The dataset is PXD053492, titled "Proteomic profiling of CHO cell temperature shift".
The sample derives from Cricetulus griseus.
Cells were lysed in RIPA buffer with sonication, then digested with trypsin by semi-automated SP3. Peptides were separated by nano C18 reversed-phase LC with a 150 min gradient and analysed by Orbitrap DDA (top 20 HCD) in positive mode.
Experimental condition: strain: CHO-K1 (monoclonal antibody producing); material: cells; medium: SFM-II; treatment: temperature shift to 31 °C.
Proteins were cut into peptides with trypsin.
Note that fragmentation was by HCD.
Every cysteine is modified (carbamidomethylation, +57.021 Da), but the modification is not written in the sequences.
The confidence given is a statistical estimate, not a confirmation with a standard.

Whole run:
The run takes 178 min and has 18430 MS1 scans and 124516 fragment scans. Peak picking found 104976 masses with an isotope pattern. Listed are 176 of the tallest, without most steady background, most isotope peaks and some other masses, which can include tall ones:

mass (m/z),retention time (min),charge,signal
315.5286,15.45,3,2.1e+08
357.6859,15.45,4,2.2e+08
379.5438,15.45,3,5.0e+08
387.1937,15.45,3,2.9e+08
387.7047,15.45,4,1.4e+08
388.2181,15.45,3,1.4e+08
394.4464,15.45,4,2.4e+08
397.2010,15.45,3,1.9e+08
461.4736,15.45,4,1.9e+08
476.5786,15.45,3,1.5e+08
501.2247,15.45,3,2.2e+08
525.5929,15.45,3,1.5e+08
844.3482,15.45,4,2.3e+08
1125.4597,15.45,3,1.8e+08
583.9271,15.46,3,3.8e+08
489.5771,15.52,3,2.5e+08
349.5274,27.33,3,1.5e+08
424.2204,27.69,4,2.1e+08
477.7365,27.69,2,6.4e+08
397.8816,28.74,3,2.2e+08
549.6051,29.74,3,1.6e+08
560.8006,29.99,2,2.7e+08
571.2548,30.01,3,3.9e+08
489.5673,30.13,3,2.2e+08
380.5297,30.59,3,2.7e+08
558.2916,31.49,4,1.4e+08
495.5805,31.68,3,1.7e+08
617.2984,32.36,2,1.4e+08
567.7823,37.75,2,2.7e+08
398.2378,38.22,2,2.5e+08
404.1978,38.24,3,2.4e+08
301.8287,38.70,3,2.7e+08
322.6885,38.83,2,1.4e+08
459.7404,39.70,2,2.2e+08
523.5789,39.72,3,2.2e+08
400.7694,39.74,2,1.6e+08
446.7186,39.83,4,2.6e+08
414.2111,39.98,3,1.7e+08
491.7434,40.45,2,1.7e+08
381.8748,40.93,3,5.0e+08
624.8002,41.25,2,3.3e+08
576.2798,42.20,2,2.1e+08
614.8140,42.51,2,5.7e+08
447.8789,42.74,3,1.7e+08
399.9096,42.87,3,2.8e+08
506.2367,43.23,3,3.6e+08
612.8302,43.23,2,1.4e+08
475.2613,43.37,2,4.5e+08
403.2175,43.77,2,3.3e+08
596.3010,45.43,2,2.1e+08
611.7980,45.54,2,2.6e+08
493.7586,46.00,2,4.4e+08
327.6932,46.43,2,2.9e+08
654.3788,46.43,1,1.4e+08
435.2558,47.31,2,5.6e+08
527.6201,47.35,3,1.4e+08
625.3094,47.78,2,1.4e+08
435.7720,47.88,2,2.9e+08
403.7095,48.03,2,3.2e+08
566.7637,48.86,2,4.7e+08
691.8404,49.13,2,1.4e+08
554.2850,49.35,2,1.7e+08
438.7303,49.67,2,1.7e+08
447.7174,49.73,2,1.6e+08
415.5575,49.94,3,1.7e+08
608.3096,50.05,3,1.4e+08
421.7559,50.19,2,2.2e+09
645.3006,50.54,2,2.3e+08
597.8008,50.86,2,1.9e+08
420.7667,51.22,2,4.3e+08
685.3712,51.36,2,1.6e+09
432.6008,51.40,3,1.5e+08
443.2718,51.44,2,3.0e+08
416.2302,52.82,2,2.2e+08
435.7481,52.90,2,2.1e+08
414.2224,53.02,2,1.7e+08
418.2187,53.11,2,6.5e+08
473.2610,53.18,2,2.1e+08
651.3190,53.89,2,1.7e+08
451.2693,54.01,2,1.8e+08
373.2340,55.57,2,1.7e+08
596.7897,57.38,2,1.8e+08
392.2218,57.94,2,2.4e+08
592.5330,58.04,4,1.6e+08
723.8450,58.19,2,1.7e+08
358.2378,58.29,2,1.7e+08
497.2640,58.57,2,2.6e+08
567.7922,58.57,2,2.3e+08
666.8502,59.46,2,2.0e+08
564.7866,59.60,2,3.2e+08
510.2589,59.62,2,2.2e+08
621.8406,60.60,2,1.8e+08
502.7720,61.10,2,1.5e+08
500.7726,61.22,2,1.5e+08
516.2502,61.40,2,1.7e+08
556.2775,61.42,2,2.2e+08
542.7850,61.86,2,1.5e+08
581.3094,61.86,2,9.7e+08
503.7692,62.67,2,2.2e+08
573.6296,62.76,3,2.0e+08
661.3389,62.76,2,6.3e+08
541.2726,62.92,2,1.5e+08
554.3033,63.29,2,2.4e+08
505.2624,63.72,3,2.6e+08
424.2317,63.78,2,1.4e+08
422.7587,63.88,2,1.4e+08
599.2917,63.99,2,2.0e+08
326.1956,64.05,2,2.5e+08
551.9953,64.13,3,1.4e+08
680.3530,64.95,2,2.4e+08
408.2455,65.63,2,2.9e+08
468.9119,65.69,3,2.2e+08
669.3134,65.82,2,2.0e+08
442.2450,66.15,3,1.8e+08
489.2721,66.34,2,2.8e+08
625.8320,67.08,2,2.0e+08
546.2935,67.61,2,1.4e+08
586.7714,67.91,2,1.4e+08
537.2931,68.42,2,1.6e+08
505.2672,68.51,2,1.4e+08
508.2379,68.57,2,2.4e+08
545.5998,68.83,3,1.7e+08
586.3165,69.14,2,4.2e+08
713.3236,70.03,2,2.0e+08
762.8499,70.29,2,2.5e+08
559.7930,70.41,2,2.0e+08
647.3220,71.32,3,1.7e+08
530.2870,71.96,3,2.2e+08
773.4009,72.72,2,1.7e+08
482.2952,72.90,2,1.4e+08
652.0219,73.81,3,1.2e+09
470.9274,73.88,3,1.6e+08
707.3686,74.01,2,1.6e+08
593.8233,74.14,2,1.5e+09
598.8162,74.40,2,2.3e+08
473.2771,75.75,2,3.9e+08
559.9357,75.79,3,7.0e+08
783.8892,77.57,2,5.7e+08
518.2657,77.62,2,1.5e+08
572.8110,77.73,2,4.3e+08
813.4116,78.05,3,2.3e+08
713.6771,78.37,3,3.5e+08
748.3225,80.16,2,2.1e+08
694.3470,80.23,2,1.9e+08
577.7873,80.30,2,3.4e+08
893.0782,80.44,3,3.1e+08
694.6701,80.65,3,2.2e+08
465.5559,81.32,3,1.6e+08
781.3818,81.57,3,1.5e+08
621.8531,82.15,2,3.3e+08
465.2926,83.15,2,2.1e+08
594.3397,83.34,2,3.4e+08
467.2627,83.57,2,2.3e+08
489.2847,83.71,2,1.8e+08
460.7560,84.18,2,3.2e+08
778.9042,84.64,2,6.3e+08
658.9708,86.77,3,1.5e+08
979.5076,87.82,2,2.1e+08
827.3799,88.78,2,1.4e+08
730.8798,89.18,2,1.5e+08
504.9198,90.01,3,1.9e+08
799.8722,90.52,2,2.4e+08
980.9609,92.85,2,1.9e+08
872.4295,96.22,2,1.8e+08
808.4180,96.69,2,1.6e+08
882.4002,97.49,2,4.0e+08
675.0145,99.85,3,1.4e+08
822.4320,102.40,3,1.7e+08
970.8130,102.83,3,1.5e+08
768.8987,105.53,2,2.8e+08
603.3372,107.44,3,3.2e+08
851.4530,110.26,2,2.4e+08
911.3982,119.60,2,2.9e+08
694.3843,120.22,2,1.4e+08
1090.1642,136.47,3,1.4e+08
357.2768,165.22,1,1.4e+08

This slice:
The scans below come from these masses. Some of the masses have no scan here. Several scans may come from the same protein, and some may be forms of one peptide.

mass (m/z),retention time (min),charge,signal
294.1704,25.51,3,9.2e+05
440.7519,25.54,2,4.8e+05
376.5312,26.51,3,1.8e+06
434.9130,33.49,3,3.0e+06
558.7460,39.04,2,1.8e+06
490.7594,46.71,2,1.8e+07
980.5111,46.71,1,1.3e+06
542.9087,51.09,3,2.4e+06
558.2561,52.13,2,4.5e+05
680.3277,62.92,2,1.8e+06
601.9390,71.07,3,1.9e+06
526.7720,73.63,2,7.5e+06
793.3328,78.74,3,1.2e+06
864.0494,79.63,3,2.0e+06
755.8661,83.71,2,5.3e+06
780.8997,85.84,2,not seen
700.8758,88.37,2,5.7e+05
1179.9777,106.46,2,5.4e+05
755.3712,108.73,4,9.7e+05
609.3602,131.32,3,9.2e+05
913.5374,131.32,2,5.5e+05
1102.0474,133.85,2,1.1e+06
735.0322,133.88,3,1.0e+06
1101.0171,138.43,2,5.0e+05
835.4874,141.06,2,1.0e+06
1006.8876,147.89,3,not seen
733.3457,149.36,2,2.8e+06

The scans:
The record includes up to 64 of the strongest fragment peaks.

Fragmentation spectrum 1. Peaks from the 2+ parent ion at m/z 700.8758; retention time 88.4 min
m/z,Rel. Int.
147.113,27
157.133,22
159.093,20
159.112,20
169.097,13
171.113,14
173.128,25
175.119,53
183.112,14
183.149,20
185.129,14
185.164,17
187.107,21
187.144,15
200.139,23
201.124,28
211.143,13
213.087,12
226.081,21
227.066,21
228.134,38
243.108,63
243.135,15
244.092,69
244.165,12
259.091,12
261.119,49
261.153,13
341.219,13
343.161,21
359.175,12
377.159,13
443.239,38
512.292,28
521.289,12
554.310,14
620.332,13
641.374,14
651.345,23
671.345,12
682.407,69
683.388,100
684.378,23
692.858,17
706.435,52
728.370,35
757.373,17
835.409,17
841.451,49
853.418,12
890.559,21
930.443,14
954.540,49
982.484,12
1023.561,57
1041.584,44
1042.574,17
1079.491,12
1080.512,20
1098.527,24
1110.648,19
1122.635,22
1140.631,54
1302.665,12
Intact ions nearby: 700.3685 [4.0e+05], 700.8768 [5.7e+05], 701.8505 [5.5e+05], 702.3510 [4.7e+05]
Call: KGAWPSTLLSVQN
Posterior probability: 0.99
Annotation:
261.119 → y2
443.239 → b4
728.370 → b7
841.451 → b8
954.540 → b9
1041.584 → b10
521.289 → b10^2
1140.631 → b11
243.108 → y2-18
244.092 → y2-17
343.161 → y3-17
169.097 → b2-17
1023.561 → b10-18
1122.635 → b11-18
159.093 → W immonium

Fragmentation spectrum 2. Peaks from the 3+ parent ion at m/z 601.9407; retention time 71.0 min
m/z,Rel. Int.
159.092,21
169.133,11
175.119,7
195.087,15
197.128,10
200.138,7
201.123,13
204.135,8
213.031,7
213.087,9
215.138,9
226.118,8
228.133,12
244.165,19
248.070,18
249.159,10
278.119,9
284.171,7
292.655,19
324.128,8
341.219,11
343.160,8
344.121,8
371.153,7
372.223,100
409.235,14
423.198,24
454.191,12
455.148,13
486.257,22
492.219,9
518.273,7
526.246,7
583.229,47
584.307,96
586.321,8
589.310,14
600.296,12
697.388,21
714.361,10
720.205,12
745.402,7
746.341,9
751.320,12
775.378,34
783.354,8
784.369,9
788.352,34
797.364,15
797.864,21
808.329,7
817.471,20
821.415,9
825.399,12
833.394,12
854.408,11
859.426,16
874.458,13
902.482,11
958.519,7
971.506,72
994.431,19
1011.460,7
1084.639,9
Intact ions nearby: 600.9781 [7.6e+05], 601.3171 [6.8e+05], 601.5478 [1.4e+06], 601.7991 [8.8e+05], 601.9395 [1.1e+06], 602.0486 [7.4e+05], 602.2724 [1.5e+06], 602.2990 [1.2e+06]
Call: SCEGGNDLPVWAYAHK
Posterior probability: 0.99
Annotation:
284.171 → y2
518.273 → y4
589.310 → y5
775.378 → y6
874.458 → y7
971.506 → y8
486.257 → y8^2
714.361 → y13^2
248.070 → b2
343.160 → int. NDL
344.121 → int. GGND
159.092 → W immonium

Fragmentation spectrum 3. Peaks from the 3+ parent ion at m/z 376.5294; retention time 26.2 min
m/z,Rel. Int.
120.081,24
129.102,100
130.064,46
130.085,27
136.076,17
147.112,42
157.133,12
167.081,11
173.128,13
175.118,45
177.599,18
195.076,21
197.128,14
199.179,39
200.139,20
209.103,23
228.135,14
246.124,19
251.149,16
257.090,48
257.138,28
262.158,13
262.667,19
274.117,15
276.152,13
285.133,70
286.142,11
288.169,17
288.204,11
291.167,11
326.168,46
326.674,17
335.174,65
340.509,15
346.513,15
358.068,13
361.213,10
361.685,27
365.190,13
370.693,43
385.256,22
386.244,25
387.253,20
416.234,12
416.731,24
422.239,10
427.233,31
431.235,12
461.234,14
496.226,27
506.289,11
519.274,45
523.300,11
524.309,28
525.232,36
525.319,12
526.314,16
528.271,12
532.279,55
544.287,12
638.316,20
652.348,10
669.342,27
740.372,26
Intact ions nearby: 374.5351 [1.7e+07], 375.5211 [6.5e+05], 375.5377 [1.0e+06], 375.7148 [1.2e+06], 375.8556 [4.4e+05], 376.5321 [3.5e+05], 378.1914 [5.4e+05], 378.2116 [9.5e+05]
Call: HFPNIDKEK
Posterior probability: 0.99
Annotation:
147.112 → y1
276.152 → y2
519.274 → y4
285.133 → b2
496.226 → b4
129.102 → y1-18
130.085 → y1-17
365.190 → y6-17^2
257.138 → a2
120.081 → F immonium

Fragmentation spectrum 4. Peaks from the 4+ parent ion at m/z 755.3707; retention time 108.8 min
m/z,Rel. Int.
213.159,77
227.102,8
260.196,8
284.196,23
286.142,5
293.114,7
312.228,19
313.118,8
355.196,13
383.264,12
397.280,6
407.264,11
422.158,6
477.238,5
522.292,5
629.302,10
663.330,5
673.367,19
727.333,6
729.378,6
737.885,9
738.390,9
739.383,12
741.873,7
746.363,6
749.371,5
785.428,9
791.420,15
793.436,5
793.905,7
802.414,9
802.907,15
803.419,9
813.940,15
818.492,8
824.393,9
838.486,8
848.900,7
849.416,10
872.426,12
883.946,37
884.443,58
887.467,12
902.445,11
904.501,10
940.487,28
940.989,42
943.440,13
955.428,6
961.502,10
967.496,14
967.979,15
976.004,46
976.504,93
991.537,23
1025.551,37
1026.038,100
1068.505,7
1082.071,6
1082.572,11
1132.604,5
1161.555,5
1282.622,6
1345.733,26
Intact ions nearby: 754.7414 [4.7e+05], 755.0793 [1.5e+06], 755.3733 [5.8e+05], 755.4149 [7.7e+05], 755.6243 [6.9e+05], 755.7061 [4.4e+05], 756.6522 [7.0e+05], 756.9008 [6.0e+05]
Call: FNRYPLIIDPSGQATEFIMNEYKDR isolated at M+1
Posterior probability: 0.80
Annotation:
824.393 → y6
955.428 → y7
1068.505 → y8
943.440 → y16^2
629.302 → y16^3
791.420 → b6
904.501 → b7
1132.604 → b9
1161.555 → y20-18^2
887.467 → b7-17

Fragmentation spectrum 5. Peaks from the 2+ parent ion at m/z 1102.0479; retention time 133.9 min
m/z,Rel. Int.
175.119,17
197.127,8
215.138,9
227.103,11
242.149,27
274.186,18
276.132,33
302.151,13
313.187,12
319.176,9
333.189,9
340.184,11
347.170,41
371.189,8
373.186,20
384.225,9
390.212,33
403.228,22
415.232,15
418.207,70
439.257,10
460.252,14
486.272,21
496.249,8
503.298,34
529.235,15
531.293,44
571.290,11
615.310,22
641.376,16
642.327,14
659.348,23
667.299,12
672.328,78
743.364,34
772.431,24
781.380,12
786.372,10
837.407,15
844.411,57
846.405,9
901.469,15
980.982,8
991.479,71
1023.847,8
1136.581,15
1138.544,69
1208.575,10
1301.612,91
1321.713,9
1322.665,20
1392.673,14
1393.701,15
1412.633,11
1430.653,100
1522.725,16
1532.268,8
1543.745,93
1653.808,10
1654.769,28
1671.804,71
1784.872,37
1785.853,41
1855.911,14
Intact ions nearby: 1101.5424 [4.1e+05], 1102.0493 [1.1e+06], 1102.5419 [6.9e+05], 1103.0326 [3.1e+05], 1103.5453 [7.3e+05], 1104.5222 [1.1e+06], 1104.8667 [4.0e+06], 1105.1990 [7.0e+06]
Call: AGFAALQLEYFFTAGPDEVR isolated at M+1
Posterior probability: 0.90
Annotation:
175.119 → y1
274.186 → y2
403.228 → y3
615.310 → y5
672.328 → y6
743.364 → y7
844.411 → y8
991.479 → y9
1138.544 → y10
1301.612 → y11
1430.653 → y12
1543.745 → y13
1671.804 → y14
1784.872 → y15
1855.911 → y16
276.132 → b3
347.170 → b4
418.207 → b5
531.293 → b6
659.348 → b7
772.431 → b8
901.469 → b9
1412.633 → y12-18
1654.769 → y14-17
642.327 → b7-17
319.176 → a4
390.212 → a5
503.298 → a6
242.149 → int. LQ
313.187 → int. ALQ
371.189 → int. QLE
384.225 → int. AALQ

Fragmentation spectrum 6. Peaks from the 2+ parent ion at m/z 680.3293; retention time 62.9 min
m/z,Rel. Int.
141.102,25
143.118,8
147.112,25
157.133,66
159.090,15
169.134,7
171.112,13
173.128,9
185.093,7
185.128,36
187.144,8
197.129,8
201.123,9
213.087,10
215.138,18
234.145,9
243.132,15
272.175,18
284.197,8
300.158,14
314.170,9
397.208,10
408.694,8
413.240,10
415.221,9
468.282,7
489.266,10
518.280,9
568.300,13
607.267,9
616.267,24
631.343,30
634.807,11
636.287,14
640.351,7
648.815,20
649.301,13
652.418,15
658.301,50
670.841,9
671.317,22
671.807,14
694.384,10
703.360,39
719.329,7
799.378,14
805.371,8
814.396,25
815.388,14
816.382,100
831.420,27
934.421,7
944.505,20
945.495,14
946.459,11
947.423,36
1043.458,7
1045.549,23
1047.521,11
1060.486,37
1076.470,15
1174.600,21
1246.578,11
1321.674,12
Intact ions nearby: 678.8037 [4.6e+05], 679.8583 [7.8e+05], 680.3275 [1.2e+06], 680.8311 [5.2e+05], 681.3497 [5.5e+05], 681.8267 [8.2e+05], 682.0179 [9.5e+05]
Call: LGLEMPNQDQSK
Posterior probability: 0.99
Annotation:
147.112 → y1
234.145 → y2
719.329 → y6
816.382 → y7
408.694 → y7^2
947.423 → y8
1076.470 → y9
1246.578 → y11
171.112 → b2
284.197 → b3
413.240 → b4
143.118 → a2
671.317 → prec-18^2
671.807 → prec-17^2

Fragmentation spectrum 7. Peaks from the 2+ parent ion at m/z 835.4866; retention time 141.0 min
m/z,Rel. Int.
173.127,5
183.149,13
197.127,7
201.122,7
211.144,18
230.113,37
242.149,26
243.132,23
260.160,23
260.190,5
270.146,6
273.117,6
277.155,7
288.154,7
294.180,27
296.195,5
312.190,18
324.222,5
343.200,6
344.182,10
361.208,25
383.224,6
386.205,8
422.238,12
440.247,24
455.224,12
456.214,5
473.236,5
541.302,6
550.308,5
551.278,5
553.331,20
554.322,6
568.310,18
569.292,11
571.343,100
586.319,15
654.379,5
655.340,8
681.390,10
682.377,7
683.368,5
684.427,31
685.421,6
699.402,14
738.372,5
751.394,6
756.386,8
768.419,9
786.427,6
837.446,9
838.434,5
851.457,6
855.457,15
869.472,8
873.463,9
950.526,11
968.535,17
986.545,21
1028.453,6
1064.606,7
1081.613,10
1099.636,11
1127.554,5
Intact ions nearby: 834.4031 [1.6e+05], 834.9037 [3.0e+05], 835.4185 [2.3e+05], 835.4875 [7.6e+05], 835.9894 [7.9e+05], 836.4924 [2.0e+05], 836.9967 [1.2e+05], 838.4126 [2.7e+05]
Call: LSLSNAISTVLPLTQL
Posterior probability: 0.99
Annotation:
260.160 → y2
361.208 → y3
571.343 → y5
684.427 → y6
201.122 → b2
586.319 → b6
699.402 → b7
786.427 → b8
986.545 → b10
1099.636 → b11
242.149 → y2-18
243.132 → y2-17
343.200 → y3-18
344.182 → y3-17
553.331 → y5-18
554.322 → y5-17
296.195 → b3-18
383.224 → b4-18
568.310 → b6-18
569.292 → b6-17
681.390 → b7-18
682.377 → b7-17
768.419 → b8-18
869.472 → b9-18
968.535 → b10-18
1081.613 → b11-18
173.127 → a2
183.149 → int. LP-28
211.144 → int. LP
230.113 → int. TQ
270.146 → int. SLS-18
273.117 → int. SNA
288.154 → int. SLS
294.180 → int. PLT-18
312.190 → int. PLT
386.205 → int. LSNA
440.247 → int. PLTQ

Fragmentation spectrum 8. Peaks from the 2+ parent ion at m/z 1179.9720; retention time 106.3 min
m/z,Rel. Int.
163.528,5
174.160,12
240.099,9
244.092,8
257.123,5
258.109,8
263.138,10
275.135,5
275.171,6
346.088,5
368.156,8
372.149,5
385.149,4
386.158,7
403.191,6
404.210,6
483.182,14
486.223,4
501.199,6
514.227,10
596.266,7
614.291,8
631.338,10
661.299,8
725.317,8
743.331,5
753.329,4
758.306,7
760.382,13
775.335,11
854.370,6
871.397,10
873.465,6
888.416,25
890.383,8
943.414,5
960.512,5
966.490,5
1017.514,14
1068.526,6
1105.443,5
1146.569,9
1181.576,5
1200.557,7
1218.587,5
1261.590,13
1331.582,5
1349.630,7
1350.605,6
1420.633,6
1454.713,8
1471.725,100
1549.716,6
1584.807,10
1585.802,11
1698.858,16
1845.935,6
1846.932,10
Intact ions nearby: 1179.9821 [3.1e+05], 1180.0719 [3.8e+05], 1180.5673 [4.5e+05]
Call: EQQDLEFAKEMAEDDDDSFP
Posterior probability: 0.90
Annotation:
263.138 → y2
258.109 → b2
501.199 → b4
743.331 → b6
890.383 → b7
1218.587 → b10
1349.630 → b11
1420.633 → b12
775.335 → b13^2
240.099 → b2-18
368.156 → b3-18
483.182 → b4-18
596.266 → b5-18
725.317 → b6-18
943.414 → b8-18
1200.557 → b10-18
1331.582 → b11-18
346.088 → int. DDD
372.149 → int. QQD
486.223 → int. QDLE
Probable second peptide in the scan: AADQQFNLPIDEGSLENLEQK [z=2] - y2 275.171, b5 514.227, y5 631.338, b6 661.299, y6 760.382, y7 873.465, y10 1146.569, y11 1261.590, y13 1471.725, y14 1584.807, y15 1698.858, y16 1845.935

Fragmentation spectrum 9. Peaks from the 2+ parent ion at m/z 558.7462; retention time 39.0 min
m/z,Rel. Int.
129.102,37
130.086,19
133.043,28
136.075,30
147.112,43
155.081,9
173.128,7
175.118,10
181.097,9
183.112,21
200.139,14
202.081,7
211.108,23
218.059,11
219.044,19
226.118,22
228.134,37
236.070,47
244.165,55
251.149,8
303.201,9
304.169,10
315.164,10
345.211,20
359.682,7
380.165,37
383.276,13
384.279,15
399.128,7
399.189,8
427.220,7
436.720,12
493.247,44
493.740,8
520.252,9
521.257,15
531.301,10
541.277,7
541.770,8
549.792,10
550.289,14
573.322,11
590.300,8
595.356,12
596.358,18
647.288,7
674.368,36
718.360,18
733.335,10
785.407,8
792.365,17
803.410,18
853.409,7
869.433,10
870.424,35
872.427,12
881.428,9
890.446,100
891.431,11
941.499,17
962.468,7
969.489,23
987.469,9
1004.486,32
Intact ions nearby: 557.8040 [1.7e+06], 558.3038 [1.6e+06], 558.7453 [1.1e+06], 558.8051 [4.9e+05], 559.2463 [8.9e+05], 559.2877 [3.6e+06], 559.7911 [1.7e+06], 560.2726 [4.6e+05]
Call: NQHIPQYCG
Posterior probability: 0.98
Annotation:
236.070 → y2
399.128 → y3
380.165 → b3
493.247 → b4
590.300 → b5
718.360 → b6
359.682 → b6^2
881.428 → b7
218.059 → y2-18
133.043 → C(cam) immonium
136.075 → Y immonium

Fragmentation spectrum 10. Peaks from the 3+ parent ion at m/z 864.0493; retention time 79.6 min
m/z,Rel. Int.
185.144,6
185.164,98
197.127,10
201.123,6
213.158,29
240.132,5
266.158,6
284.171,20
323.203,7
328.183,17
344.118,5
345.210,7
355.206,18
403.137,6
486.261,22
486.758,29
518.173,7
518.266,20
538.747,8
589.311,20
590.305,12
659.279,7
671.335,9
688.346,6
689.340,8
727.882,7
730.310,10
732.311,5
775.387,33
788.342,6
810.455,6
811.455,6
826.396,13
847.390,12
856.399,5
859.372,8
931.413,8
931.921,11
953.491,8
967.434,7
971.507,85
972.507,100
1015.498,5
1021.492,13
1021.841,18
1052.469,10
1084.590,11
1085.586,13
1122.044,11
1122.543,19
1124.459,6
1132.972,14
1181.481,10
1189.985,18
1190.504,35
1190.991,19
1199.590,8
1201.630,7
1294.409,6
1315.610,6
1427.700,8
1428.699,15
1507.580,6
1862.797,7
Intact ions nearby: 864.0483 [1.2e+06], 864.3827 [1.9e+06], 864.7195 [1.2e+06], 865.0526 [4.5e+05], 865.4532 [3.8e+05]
Against scan 2, this peptide measures about 786.33 Da heavier. Recurring here: that scan's y2, y4, y5, y6, y8 and y8^2.
Call: VIDCGNAGSCEGGNDLPVWAYAHK
Posterior probability: 0.99
Annotation:
284.171 → y2
355.206 → y3
518.266 → y4
589.311 → y5
775.387 → y6
971.507 → y8
486.261 → y8^2
1084.590 → y9
1427.700 → y13
213.158 → b2
328.183 → b3
659.279 → b6
730.310 → b7
266.158 → y2-18
185.164 → a2
197.127 → int. PV
344.118 → int. GGND
403.137 → int. CGNA
688.346 → int. PVWAYA
972.507 → y8+i
1085.586 → y9+i

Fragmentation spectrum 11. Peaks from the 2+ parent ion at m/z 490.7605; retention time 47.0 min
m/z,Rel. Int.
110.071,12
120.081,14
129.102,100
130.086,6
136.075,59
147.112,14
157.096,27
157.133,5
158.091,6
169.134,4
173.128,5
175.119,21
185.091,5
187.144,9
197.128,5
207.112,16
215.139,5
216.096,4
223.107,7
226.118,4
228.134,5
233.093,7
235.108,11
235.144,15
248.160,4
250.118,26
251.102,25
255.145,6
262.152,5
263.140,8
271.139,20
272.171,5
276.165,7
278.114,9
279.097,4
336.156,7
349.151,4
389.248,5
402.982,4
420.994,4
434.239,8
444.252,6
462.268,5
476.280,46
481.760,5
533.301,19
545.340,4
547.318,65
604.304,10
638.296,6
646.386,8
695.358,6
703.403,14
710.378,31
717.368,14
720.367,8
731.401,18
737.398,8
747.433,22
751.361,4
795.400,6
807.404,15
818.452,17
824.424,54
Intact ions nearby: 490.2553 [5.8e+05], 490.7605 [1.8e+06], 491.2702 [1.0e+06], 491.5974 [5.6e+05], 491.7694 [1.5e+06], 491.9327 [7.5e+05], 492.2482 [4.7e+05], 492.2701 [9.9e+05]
Call: GVNYASITR
Posterior probability: 0.99
Annotation:
175.119 → y1
276.165 → y2
389.248 → y3
476.280 → y4
547.318 → y5
710.378 → y6
824.424 → y7
157.096 → b2
271.139 → b3
158.091 → y1-17
807.404 → y7-17
129.102 → a2
481.760 → prec-18^2
187.144 → int. IT-28
197.128 → int. IT-18
207.112 → int. YA-28
215.139 → int. IT
235.108 → int. YA
250.118 → int. NY-28
278.114 → int. NY
349.151 → int. NYA
136.075 → Y immonium

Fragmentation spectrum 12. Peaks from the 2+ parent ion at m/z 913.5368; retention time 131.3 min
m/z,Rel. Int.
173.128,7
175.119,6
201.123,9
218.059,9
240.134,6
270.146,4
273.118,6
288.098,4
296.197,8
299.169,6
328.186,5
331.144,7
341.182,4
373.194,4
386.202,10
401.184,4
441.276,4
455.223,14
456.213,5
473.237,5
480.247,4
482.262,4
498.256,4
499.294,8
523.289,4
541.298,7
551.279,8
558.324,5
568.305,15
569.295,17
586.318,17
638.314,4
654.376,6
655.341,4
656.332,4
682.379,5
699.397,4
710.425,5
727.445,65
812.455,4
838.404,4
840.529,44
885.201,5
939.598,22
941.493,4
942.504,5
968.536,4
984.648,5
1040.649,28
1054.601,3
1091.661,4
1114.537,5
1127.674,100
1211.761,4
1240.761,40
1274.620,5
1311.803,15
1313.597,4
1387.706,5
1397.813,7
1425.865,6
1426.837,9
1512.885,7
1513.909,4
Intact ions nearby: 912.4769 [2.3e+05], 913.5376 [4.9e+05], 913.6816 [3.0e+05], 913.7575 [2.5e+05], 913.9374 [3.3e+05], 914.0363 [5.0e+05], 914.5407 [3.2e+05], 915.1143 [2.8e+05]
Relative to scan 7, the neutral mass is about 156.10 Da heavier. Recurring here: that scan's b2, b6 and b7. Shifted by that mass: scan 7's y5 to 727.445 (y6 here), y6 to 840.529 (y7 here).
Call: LSLSNAISTVLPLTQLR
Posterior probability: 0.99
Annotation:
175.119 → y1
727.445 → y6
840.529 → y7
939.598 → y8
1040.649 → y9
1127.674 → y10
1240.761 → y11
1311.803 → y12
1512.885 → y14
201.123 → b2
586.318 → b6
699.397 → b7
499.294 → y4-18
710.425 → y6-17
296.197 → b3-18
498.256 → b5-17
568.305 → b6-18
569.295 → b6-17
682.379 → b7-17
968.536 → b10-18
173.128 → a2
558.324 → a6
273.118 → int. SNA
299.169 → int. NAI
386.202 → int. LSNA

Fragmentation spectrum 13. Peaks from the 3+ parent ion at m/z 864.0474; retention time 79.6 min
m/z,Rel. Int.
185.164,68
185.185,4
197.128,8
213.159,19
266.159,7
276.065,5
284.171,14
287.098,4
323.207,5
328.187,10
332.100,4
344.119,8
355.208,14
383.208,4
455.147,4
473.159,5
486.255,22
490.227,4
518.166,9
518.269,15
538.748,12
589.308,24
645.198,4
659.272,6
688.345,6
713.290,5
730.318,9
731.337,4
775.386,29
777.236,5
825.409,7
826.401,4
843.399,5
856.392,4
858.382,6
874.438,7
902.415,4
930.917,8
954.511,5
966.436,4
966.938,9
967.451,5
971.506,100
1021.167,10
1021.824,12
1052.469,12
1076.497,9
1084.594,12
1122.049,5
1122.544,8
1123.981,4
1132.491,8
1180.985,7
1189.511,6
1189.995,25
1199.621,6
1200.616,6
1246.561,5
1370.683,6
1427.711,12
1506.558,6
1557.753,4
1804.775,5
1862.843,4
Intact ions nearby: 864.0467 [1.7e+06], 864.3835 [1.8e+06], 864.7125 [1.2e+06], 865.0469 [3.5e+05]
Same precursor as scan 10 and at about the same time. Shared peaks include scan 10's y3, y4, y5, y6, y8, y8^2, y9 and y13.
Call: VIDCGNAGSCEGGNDLPVWAYAHK
Posterior probability: 0.99
Annotation:
284.171 → y2
355.208 → y3
518.269 → y4
589.308 → y5
775.386 → y6
971.506 → y8
486.255 → y8^2
1084.594 → y9
1199.621 → y10
1370.683 → y12
1427.711 → y13
902.415 → y16^2
930.917 → y17^2
966.436 → y18^2
1189.511 → y22^2
213.159 → b2
328.187 → b3
659.272 → b6
730.318 → b7
1506.558 → b15
266.159 → y2-18
1180.985 → y22-17^2
713.290 → b7-17
185.164 → a2
858.382 → prec-17^3
197.128 → int. PV
276.065 → int. DC
287.098 → int. GND
332.100 → int. CGN
344.119 → int. GGND
383.208 → int. PVW
688.345 → int. PVWAYA
966.938 → y18^2+i
1200.616 → y10+i

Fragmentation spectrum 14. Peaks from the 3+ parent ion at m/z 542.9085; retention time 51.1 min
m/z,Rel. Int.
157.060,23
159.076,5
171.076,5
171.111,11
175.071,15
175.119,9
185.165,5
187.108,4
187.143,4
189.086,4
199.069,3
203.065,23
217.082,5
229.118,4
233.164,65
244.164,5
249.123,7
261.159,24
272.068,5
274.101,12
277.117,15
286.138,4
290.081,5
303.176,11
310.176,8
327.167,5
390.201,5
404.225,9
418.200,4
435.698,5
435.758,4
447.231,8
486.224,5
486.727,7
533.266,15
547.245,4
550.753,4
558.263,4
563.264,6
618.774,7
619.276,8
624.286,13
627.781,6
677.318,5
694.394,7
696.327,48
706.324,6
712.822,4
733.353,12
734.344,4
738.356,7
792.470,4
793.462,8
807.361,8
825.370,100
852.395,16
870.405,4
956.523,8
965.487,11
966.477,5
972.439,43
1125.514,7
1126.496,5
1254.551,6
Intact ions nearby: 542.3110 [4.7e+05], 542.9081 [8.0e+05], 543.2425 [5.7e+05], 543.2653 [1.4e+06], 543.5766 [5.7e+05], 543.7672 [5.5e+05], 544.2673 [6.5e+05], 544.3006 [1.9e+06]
Call: ESYFETHSVEDAGR
Posterior probability: 0.90
Annotation:
175.119 → y1
303.176 → y3
418.200 → y4
547.245 → y5
733.353 → y7
870.405 → y8
435.698 → y8^2
486.224 → y9^2
550.753 → y10^2
624.286 → y11^2
217.082 → b2
852.395 → y8-18
199.069 → b2-18
189.086 → a2
Probable second peptide in the scan: IFEYETQR [z=2] - b2 261.159, b3 390.201, y3 404.225, y4 533.266, y5 696.327, y6 825.370, y7 972.439

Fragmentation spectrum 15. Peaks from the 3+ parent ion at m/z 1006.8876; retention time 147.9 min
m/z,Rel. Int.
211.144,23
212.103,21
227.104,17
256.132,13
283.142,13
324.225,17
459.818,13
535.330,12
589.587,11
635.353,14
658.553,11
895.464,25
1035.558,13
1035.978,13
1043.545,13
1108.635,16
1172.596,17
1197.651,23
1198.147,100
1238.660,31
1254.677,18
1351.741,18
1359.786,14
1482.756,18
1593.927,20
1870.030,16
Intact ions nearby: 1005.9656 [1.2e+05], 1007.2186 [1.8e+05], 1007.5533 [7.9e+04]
Call: AASAPLLPEVEAYLQ(deam)LLMVIFLMNSKR
Posterior probability: 0.65
Could also be: AASAPLLPEVEAYLQLLMVIFLMNSKR isolated at M+1 (prob. 0.15)
Either deamidation, or the instrument picked a heavier isotope.
Annotation (top candidate):
895.464 → y7
1238.660 → y10
1351.741 → y11
1870.030 → y15
1035.558 → y17^2
1198.147 → y20^2
1254.677 → y21^2
212.103 → b3-18
283.142 → b4-18
211.144 → int. PL
227.104 → int. PE
324.225 → int. PLL

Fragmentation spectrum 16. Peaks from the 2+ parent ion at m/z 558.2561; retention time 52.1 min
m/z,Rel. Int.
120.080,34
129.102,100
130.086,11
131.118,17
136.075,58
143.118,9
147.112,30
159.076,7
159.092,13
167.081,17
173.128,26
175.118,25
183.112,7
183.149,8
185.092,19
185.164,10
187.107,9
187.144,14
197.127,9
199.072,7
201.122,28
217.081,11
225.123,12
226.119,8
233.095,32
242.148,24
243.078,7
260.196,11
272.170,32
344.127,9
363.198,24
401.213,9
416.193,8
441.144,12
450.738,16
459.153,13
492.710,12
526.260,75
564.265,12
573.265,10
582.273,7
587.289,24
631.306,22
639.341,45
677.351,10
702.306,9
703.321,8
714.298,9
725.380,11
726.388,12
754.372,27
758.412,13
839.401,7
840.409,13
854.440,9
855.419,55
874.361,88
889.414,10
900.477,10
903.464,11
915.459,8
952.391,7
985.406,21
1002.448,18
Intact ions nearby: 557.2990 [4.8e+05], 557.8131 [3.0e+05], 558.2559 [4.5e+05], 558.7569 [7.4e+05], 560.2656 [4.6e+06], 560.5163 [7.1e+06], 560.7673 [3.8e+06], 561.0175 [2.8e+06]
Call: EMTDIYSTR
Posterior probability: 0.99
Annotation:
175.118 → y1
363.198 → y3
526.260 → y4
639.341 → y5
754.372 → y6
855.419 → y7
243.078 → b2-18
344.127 → b3-18
459.153 → b4-18
233.095 → a2
136.075 → Y immonium

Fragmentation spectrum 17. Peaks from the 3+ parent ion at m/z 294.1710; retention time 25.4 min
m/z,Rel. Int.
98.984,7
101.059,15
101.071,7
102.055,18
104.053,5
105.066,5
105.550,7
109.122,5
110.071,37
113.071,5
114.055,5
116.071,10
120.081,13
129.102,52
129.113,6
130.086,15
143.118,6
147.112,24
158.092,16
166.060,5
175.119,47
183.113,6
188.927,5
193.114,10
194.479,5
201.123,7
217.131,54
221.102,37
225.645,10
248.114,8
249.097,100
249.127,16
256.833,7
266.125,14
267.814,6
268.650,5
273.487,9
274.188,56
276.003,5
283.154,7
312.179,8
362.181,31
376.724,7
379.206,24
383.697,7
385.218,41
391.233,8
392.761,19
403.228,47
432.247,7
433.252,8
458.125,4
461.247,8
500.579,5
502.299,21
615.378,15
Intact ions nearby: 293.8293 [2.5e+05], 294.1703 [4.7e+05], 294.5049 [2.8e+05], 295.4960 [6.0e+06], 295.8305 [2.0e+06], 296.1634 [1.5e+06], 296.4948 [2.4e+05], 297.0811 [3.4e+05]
Call: QHLVEVR
Posterior probability: 0.99
Annotation:
175.119 → y1
274.188 → y2
403.228 → y3
502.299 → y4
615.378 → y5
376.724 → y6^2
266.125 → b2
379.206 → b3
158.092 → y1-17
385.218 → y3-18
193.114 → y3-18^2
248.114 → b2-18
249.097 → b2-17
362.181 → b3-17
461.247 → b4-17
101.071 → a1
102.055 → E immonium
110.071 → H immonium
129.113 → R immonium

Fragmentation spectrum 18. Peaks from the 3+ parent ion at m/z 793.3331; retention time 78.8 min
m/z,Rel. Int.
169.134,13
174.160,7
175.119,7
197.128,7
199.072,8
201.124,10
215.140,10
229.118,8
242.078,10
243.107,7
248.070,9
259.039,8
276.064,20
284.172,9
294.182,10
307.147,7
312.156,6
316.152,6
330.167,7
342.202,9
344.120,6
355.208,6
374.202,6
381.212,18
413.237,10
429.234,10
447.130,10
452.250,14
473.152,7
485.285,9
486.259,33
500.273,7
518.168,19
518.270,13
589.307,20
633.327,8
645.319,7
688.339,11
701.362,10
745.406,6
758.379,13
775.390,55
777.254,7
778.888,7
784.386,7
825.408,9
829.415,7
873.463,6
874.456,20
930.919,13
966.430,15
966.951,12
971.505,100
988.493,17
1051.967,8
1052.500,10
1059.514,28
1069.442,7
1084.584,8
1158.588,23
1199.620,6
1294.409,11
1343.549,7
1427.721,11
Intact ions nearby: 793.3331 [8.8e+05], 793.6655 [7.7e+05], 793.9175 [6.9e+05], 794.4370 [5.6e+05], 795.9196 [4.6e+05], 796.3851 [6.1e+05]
Compared with scan 13, this peptide measures about 212.14 Da lighter. Recurring here: scan 13's y6, y8, y8^2, y9, y10, y13, y17^2 and y18^2. Shifted by that mass: scan 13's b6 to 447.130 (b4 here), b7 to 518.168 (b5 here), b15 to 1294.409 (b13 here).
Call: DCGNAGSCEGGNDLPVWAYAHK
Posterior probability: 0.99
Annotation:
284.172 → y2
355.208 → y3
518.270 → y4
589.307 → y5
775.390 → y6
874.456 → y7
971.505 → y8
486.259 → y8^2
1084.584 → y9
1199.620 → y10
1427.721 → y13
778.888 → y14^2
930.919 → y17^2
966.430 → y18^2
1051.967 → y20^2
276.064 → b2
447.130 → b4
518.168 → b5
1294.409 → b13
248.070 → a2
169.134 → int. PV-28
197.128 → int. PV
201.124 → int. DL-28
229.118 → int. DL
243.107 → int. GNA
344.120 → int. GGND

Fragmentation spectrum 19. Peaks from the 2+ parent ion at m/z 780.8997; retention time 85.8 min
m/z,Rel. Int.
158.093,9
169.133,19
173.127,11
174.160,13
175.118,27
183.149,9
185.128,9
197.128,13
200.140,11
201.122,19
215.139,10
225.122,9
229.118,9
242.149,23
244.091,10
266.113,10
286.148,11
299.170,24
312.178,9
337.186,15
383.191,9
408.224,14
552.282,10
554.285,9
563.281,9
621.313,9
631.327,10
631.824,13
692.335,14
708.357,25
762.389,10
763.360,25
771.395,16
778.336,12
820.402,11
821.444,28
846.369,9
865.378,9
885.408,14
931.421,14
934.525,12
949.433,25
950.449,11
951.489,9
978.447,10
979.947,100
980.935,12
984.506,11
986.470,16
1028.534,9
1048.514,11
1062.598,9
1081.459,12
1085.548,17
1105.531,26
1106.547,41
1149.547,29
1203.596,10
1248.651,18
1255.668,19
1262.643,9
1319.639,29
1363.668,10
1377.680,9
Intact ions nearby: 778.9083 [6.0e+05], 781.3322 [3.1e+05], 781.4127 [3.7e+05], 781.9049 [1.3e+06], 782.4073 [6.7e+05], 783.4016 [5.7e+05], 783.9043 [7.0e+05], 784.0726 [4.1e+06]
Call: IQGLTVEQAEAVM(ox)R
Posterior probability: 0.99
Annotation:
175.118 → y1
621.313 → y5
692.335 → y6
820.402 → y7
949.433 → y8
1048.514 → y9
1149.547 → y10
1262.643 → y11
631.824 → y11^2
1319.639 → y12
242.149 → b2
299.170 → b3
158.093 → y1-17
931.421 → y8-18
984.506 → y9-64
1085.548 → y10-64
225.122 → b2-17

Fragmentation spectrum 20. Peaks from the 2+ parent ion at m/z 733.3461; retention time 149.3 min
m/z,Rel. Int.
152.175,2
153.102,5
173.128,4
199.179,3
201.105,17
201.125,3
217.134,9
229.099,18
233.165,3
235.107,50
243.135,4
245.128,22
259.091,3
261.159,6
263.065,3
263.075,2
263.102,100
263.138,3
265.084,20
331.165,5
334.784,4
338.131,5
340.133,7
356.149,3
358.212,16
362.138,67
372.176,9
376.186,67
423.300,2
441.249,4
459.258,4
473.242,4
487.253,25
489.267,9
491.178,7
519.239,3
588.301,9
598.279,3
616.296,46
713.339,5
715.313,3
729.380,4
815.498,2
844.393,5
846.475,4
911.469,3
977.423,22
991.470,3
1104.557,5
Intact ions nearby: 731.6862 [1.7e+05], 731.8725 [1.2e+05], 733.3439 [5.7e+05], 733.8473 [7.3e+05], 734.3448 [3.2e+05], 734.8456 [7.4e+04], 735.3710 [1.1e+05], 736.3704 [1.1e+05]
Call: DFLLPFLEEPMD
Posterior probability: 0.99
Annotation:
265.084 → y2
362.138 → y3
491.178 → y4
977.423 → y8
263.102 → b2
376.186 → b3
489.267 → b4
846.475 → b7
1104.557 → b9
235.107 → a2
201.105 → int. PM-28
217.134 → int. PF-28
229.099 → int. PM
233.165 → int. FL-28
243.135 → int. LE
245.128 → int. PF
259.091 → int. EE
261.159 → int. FL
358.212 → int. LPF
372.176 → int. LEE
487.253 → int. PFLE
519.239 → int. FLEE
616.296 → int. PFLEE

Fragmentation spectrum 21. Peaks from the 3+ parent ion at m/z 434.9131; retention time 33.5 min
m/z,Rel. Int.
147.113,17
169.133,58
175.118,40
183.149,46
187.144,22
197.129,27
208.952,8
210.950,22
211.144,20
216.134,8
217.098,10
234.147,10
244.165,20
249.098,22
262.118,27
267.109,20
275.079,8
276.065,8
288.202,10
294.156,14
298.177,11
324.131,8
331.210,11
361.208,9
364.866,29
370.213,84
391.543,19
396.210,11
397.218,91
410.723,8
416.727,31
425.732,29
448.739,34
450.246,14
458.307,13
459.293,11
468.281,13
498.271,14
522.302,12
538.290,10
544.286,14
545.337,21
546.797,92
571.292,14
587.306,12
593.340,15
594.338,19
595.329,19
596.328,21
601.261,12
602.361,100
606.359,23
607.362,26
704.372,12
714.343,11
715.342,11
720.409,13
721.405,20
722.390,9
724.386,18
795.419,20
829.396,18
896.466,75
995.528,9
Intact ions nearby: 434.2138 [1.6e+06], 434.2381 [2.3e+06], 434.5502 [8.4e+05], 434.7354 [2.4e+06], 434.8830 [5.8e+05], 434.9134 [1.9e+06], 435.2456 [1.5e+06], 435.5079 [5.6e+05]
Call: LPPVTAQQHGVR
Posterior probability: 0.99
Annotation:
175.118 → y1
331.210 → y3
596.328 → y5
724.386 → y6
795.419 → y7
896.466 → y8
448.739 → y8^2
995.528 → y9
498.271 → y9^2
546.797 → y10^2
364.866 → y10^3
595.329 → y11^2
397.218 → y11^3
211.144 → b2
538.290 → y10-17^2
183.149 → a2
294.156 → int. HGV
298.177 → int. PVT

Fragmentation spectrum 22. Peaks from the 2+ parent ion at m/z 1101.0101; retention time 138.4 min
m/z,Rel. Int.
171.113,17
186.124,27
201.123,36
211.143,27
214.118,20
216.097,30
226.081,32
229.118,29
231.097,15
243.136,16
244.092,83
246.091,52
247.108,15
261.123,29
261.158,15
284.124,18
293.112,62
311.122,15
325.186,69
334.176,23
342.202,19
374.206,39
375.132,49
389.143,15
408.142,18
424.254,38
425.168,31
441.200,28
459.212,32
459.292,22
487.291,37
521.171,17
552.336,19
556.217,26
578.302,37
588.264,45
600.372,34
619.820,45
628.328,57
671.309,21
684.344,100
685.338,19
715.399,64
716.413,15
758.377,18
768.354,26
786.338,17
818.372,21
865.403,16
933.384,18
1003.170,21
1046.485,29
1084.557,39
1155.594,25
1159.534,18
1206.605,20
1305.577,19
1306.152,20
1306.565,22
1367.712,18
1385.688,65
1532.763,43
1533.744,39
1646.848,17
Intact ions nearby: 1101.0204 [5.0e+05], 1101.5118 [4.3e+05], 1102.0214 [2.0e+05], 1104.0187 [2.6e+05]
Call: YPLIIDPSGQATEFIMNEY
Posterior probability: 0.90
Annotation:
311.122 → y2
425.168 → y3
556.217 → y4
261.123 → b2
374.206 → b3
487.291 → b4
600.372 → b5
715.399 → b6
1084.557 → b10
1155.594 → b11
1385.688 → b13
1532.763 → b14
293.112 → y2-18
408.142 → y3-17
459.292 → a4
342.202 → int. IID
375.132 → int. MNE
552.336 → int. PLIID

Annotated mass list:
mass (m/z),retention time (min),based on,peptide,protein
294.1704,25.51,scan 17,QHLVEVR,Dync1h1
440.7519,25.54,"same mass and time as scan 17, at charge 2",QHLVEVR,Dync1h1
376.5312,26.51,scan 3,HFPNIDKEK,Dync1h1
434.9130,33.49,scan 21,LPPVTAQQHGVR,Tapasin (G3I6W3)
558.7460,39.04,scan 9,NQHIPQYCG,ctsz
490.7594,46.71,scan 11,GVNYASITR,ctsz
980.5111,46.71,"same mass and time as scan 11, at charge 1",GVNYASITR,ctsz
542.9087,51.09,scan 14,ESYFETHSVEDAGR,Tetratricopeptide repeat protein 5 (A0A061ILF7)
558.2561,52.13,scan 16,EMTDIYSTR,26S proteasome non-ATPase regulatory subunit 3 (A0A9J7G9V4)
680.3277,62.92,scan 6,LGLEMPNQDQSK,Rpusd4
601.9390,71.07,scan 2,SCEGGNDLPVWAYAHK,ctsz
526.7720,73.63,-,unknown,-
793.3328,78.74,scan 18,DCGNAGSCEGGNDLPVWAYAHK,ctsz
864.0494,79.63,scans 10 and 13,VIDCGNAGSCEGGNDLPVWAYAHK,ctsz
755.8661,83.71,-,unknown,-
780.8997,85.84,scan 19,IQGLTVEQAEAVM(ox)R,Dync1h1
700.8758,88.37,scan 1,KGAWPSTLLSVQN,ctsz
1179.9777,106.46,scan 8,EQQDLEFAKEMAEDDDDSFP,26S proteasome non-ATPase regulatory subunit 3 (A0A9J7G9V4)
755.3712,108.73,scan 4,FNRYPLIIDPSGQATEFIMNEYKDR isolated at M+1 (uncertain),"Dync1h1, if the peptide is right"
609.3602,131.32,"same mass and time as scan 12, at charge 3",LSLSNAISTVLPLTQLR,Dync1h1
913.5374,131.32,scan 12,LSLSNAISTVLPLTQLR,Dync1h1
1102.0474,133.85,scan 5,AGFAALQLEYFFTAGPDEVR isolated at M+1,Ola1
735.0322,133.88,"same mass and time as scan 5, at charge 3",AGFAALQLEYFFTAGPDEVR isolated at M+1,Ola1
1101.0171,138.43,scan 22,YPLIIDPSGQATEFIMNEY,Dync1h1
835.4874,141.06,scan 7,LSLSNAISTVLPLTQL,Dync1h1
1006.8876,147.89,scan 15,AASAPLLPEVEAYLQ(deam)LLMVIFLMNSKR (uncertain),"26S proteasome non-ATPase regulatory subunit 3 (A0A9J7G9V4), if the peptide is right"
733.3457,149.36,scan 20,DFLLPFLEEPMD,26S proteasome non-ATPase regulatory subunit 3 (A0A9J7G9V4)

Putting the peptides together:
- Scans 1, 2, 9, 10, 11, 13 and 18: 6 peptides of Cathepsin Z (ctsz, Q9EPP7). These scans cover residues 75-92 and 112-148 of its 306 residues.
- Scans 3, 7, 12, 17, 19 and 22: 6 peptides of Cytoplasmic dynein 1 heavy chain 1 (Dync1h1, A0A8C2QIZ6). These scans cover residues 2861-2869, 3306-3312, 3590-3608, 3928-3941 and 4579-4595 of its 4650 residues. Scan 4 may belong here too.
- Scans 8, 16 and 20: 3 peptides of 26S proteasome non-ATPase regulatory subunit 3 (LOC100759692, A0A9J7G9V4). These scans cover residues 126-137, 459-467 and 512-531 of its 531 residues. Scan 15 may belong here too.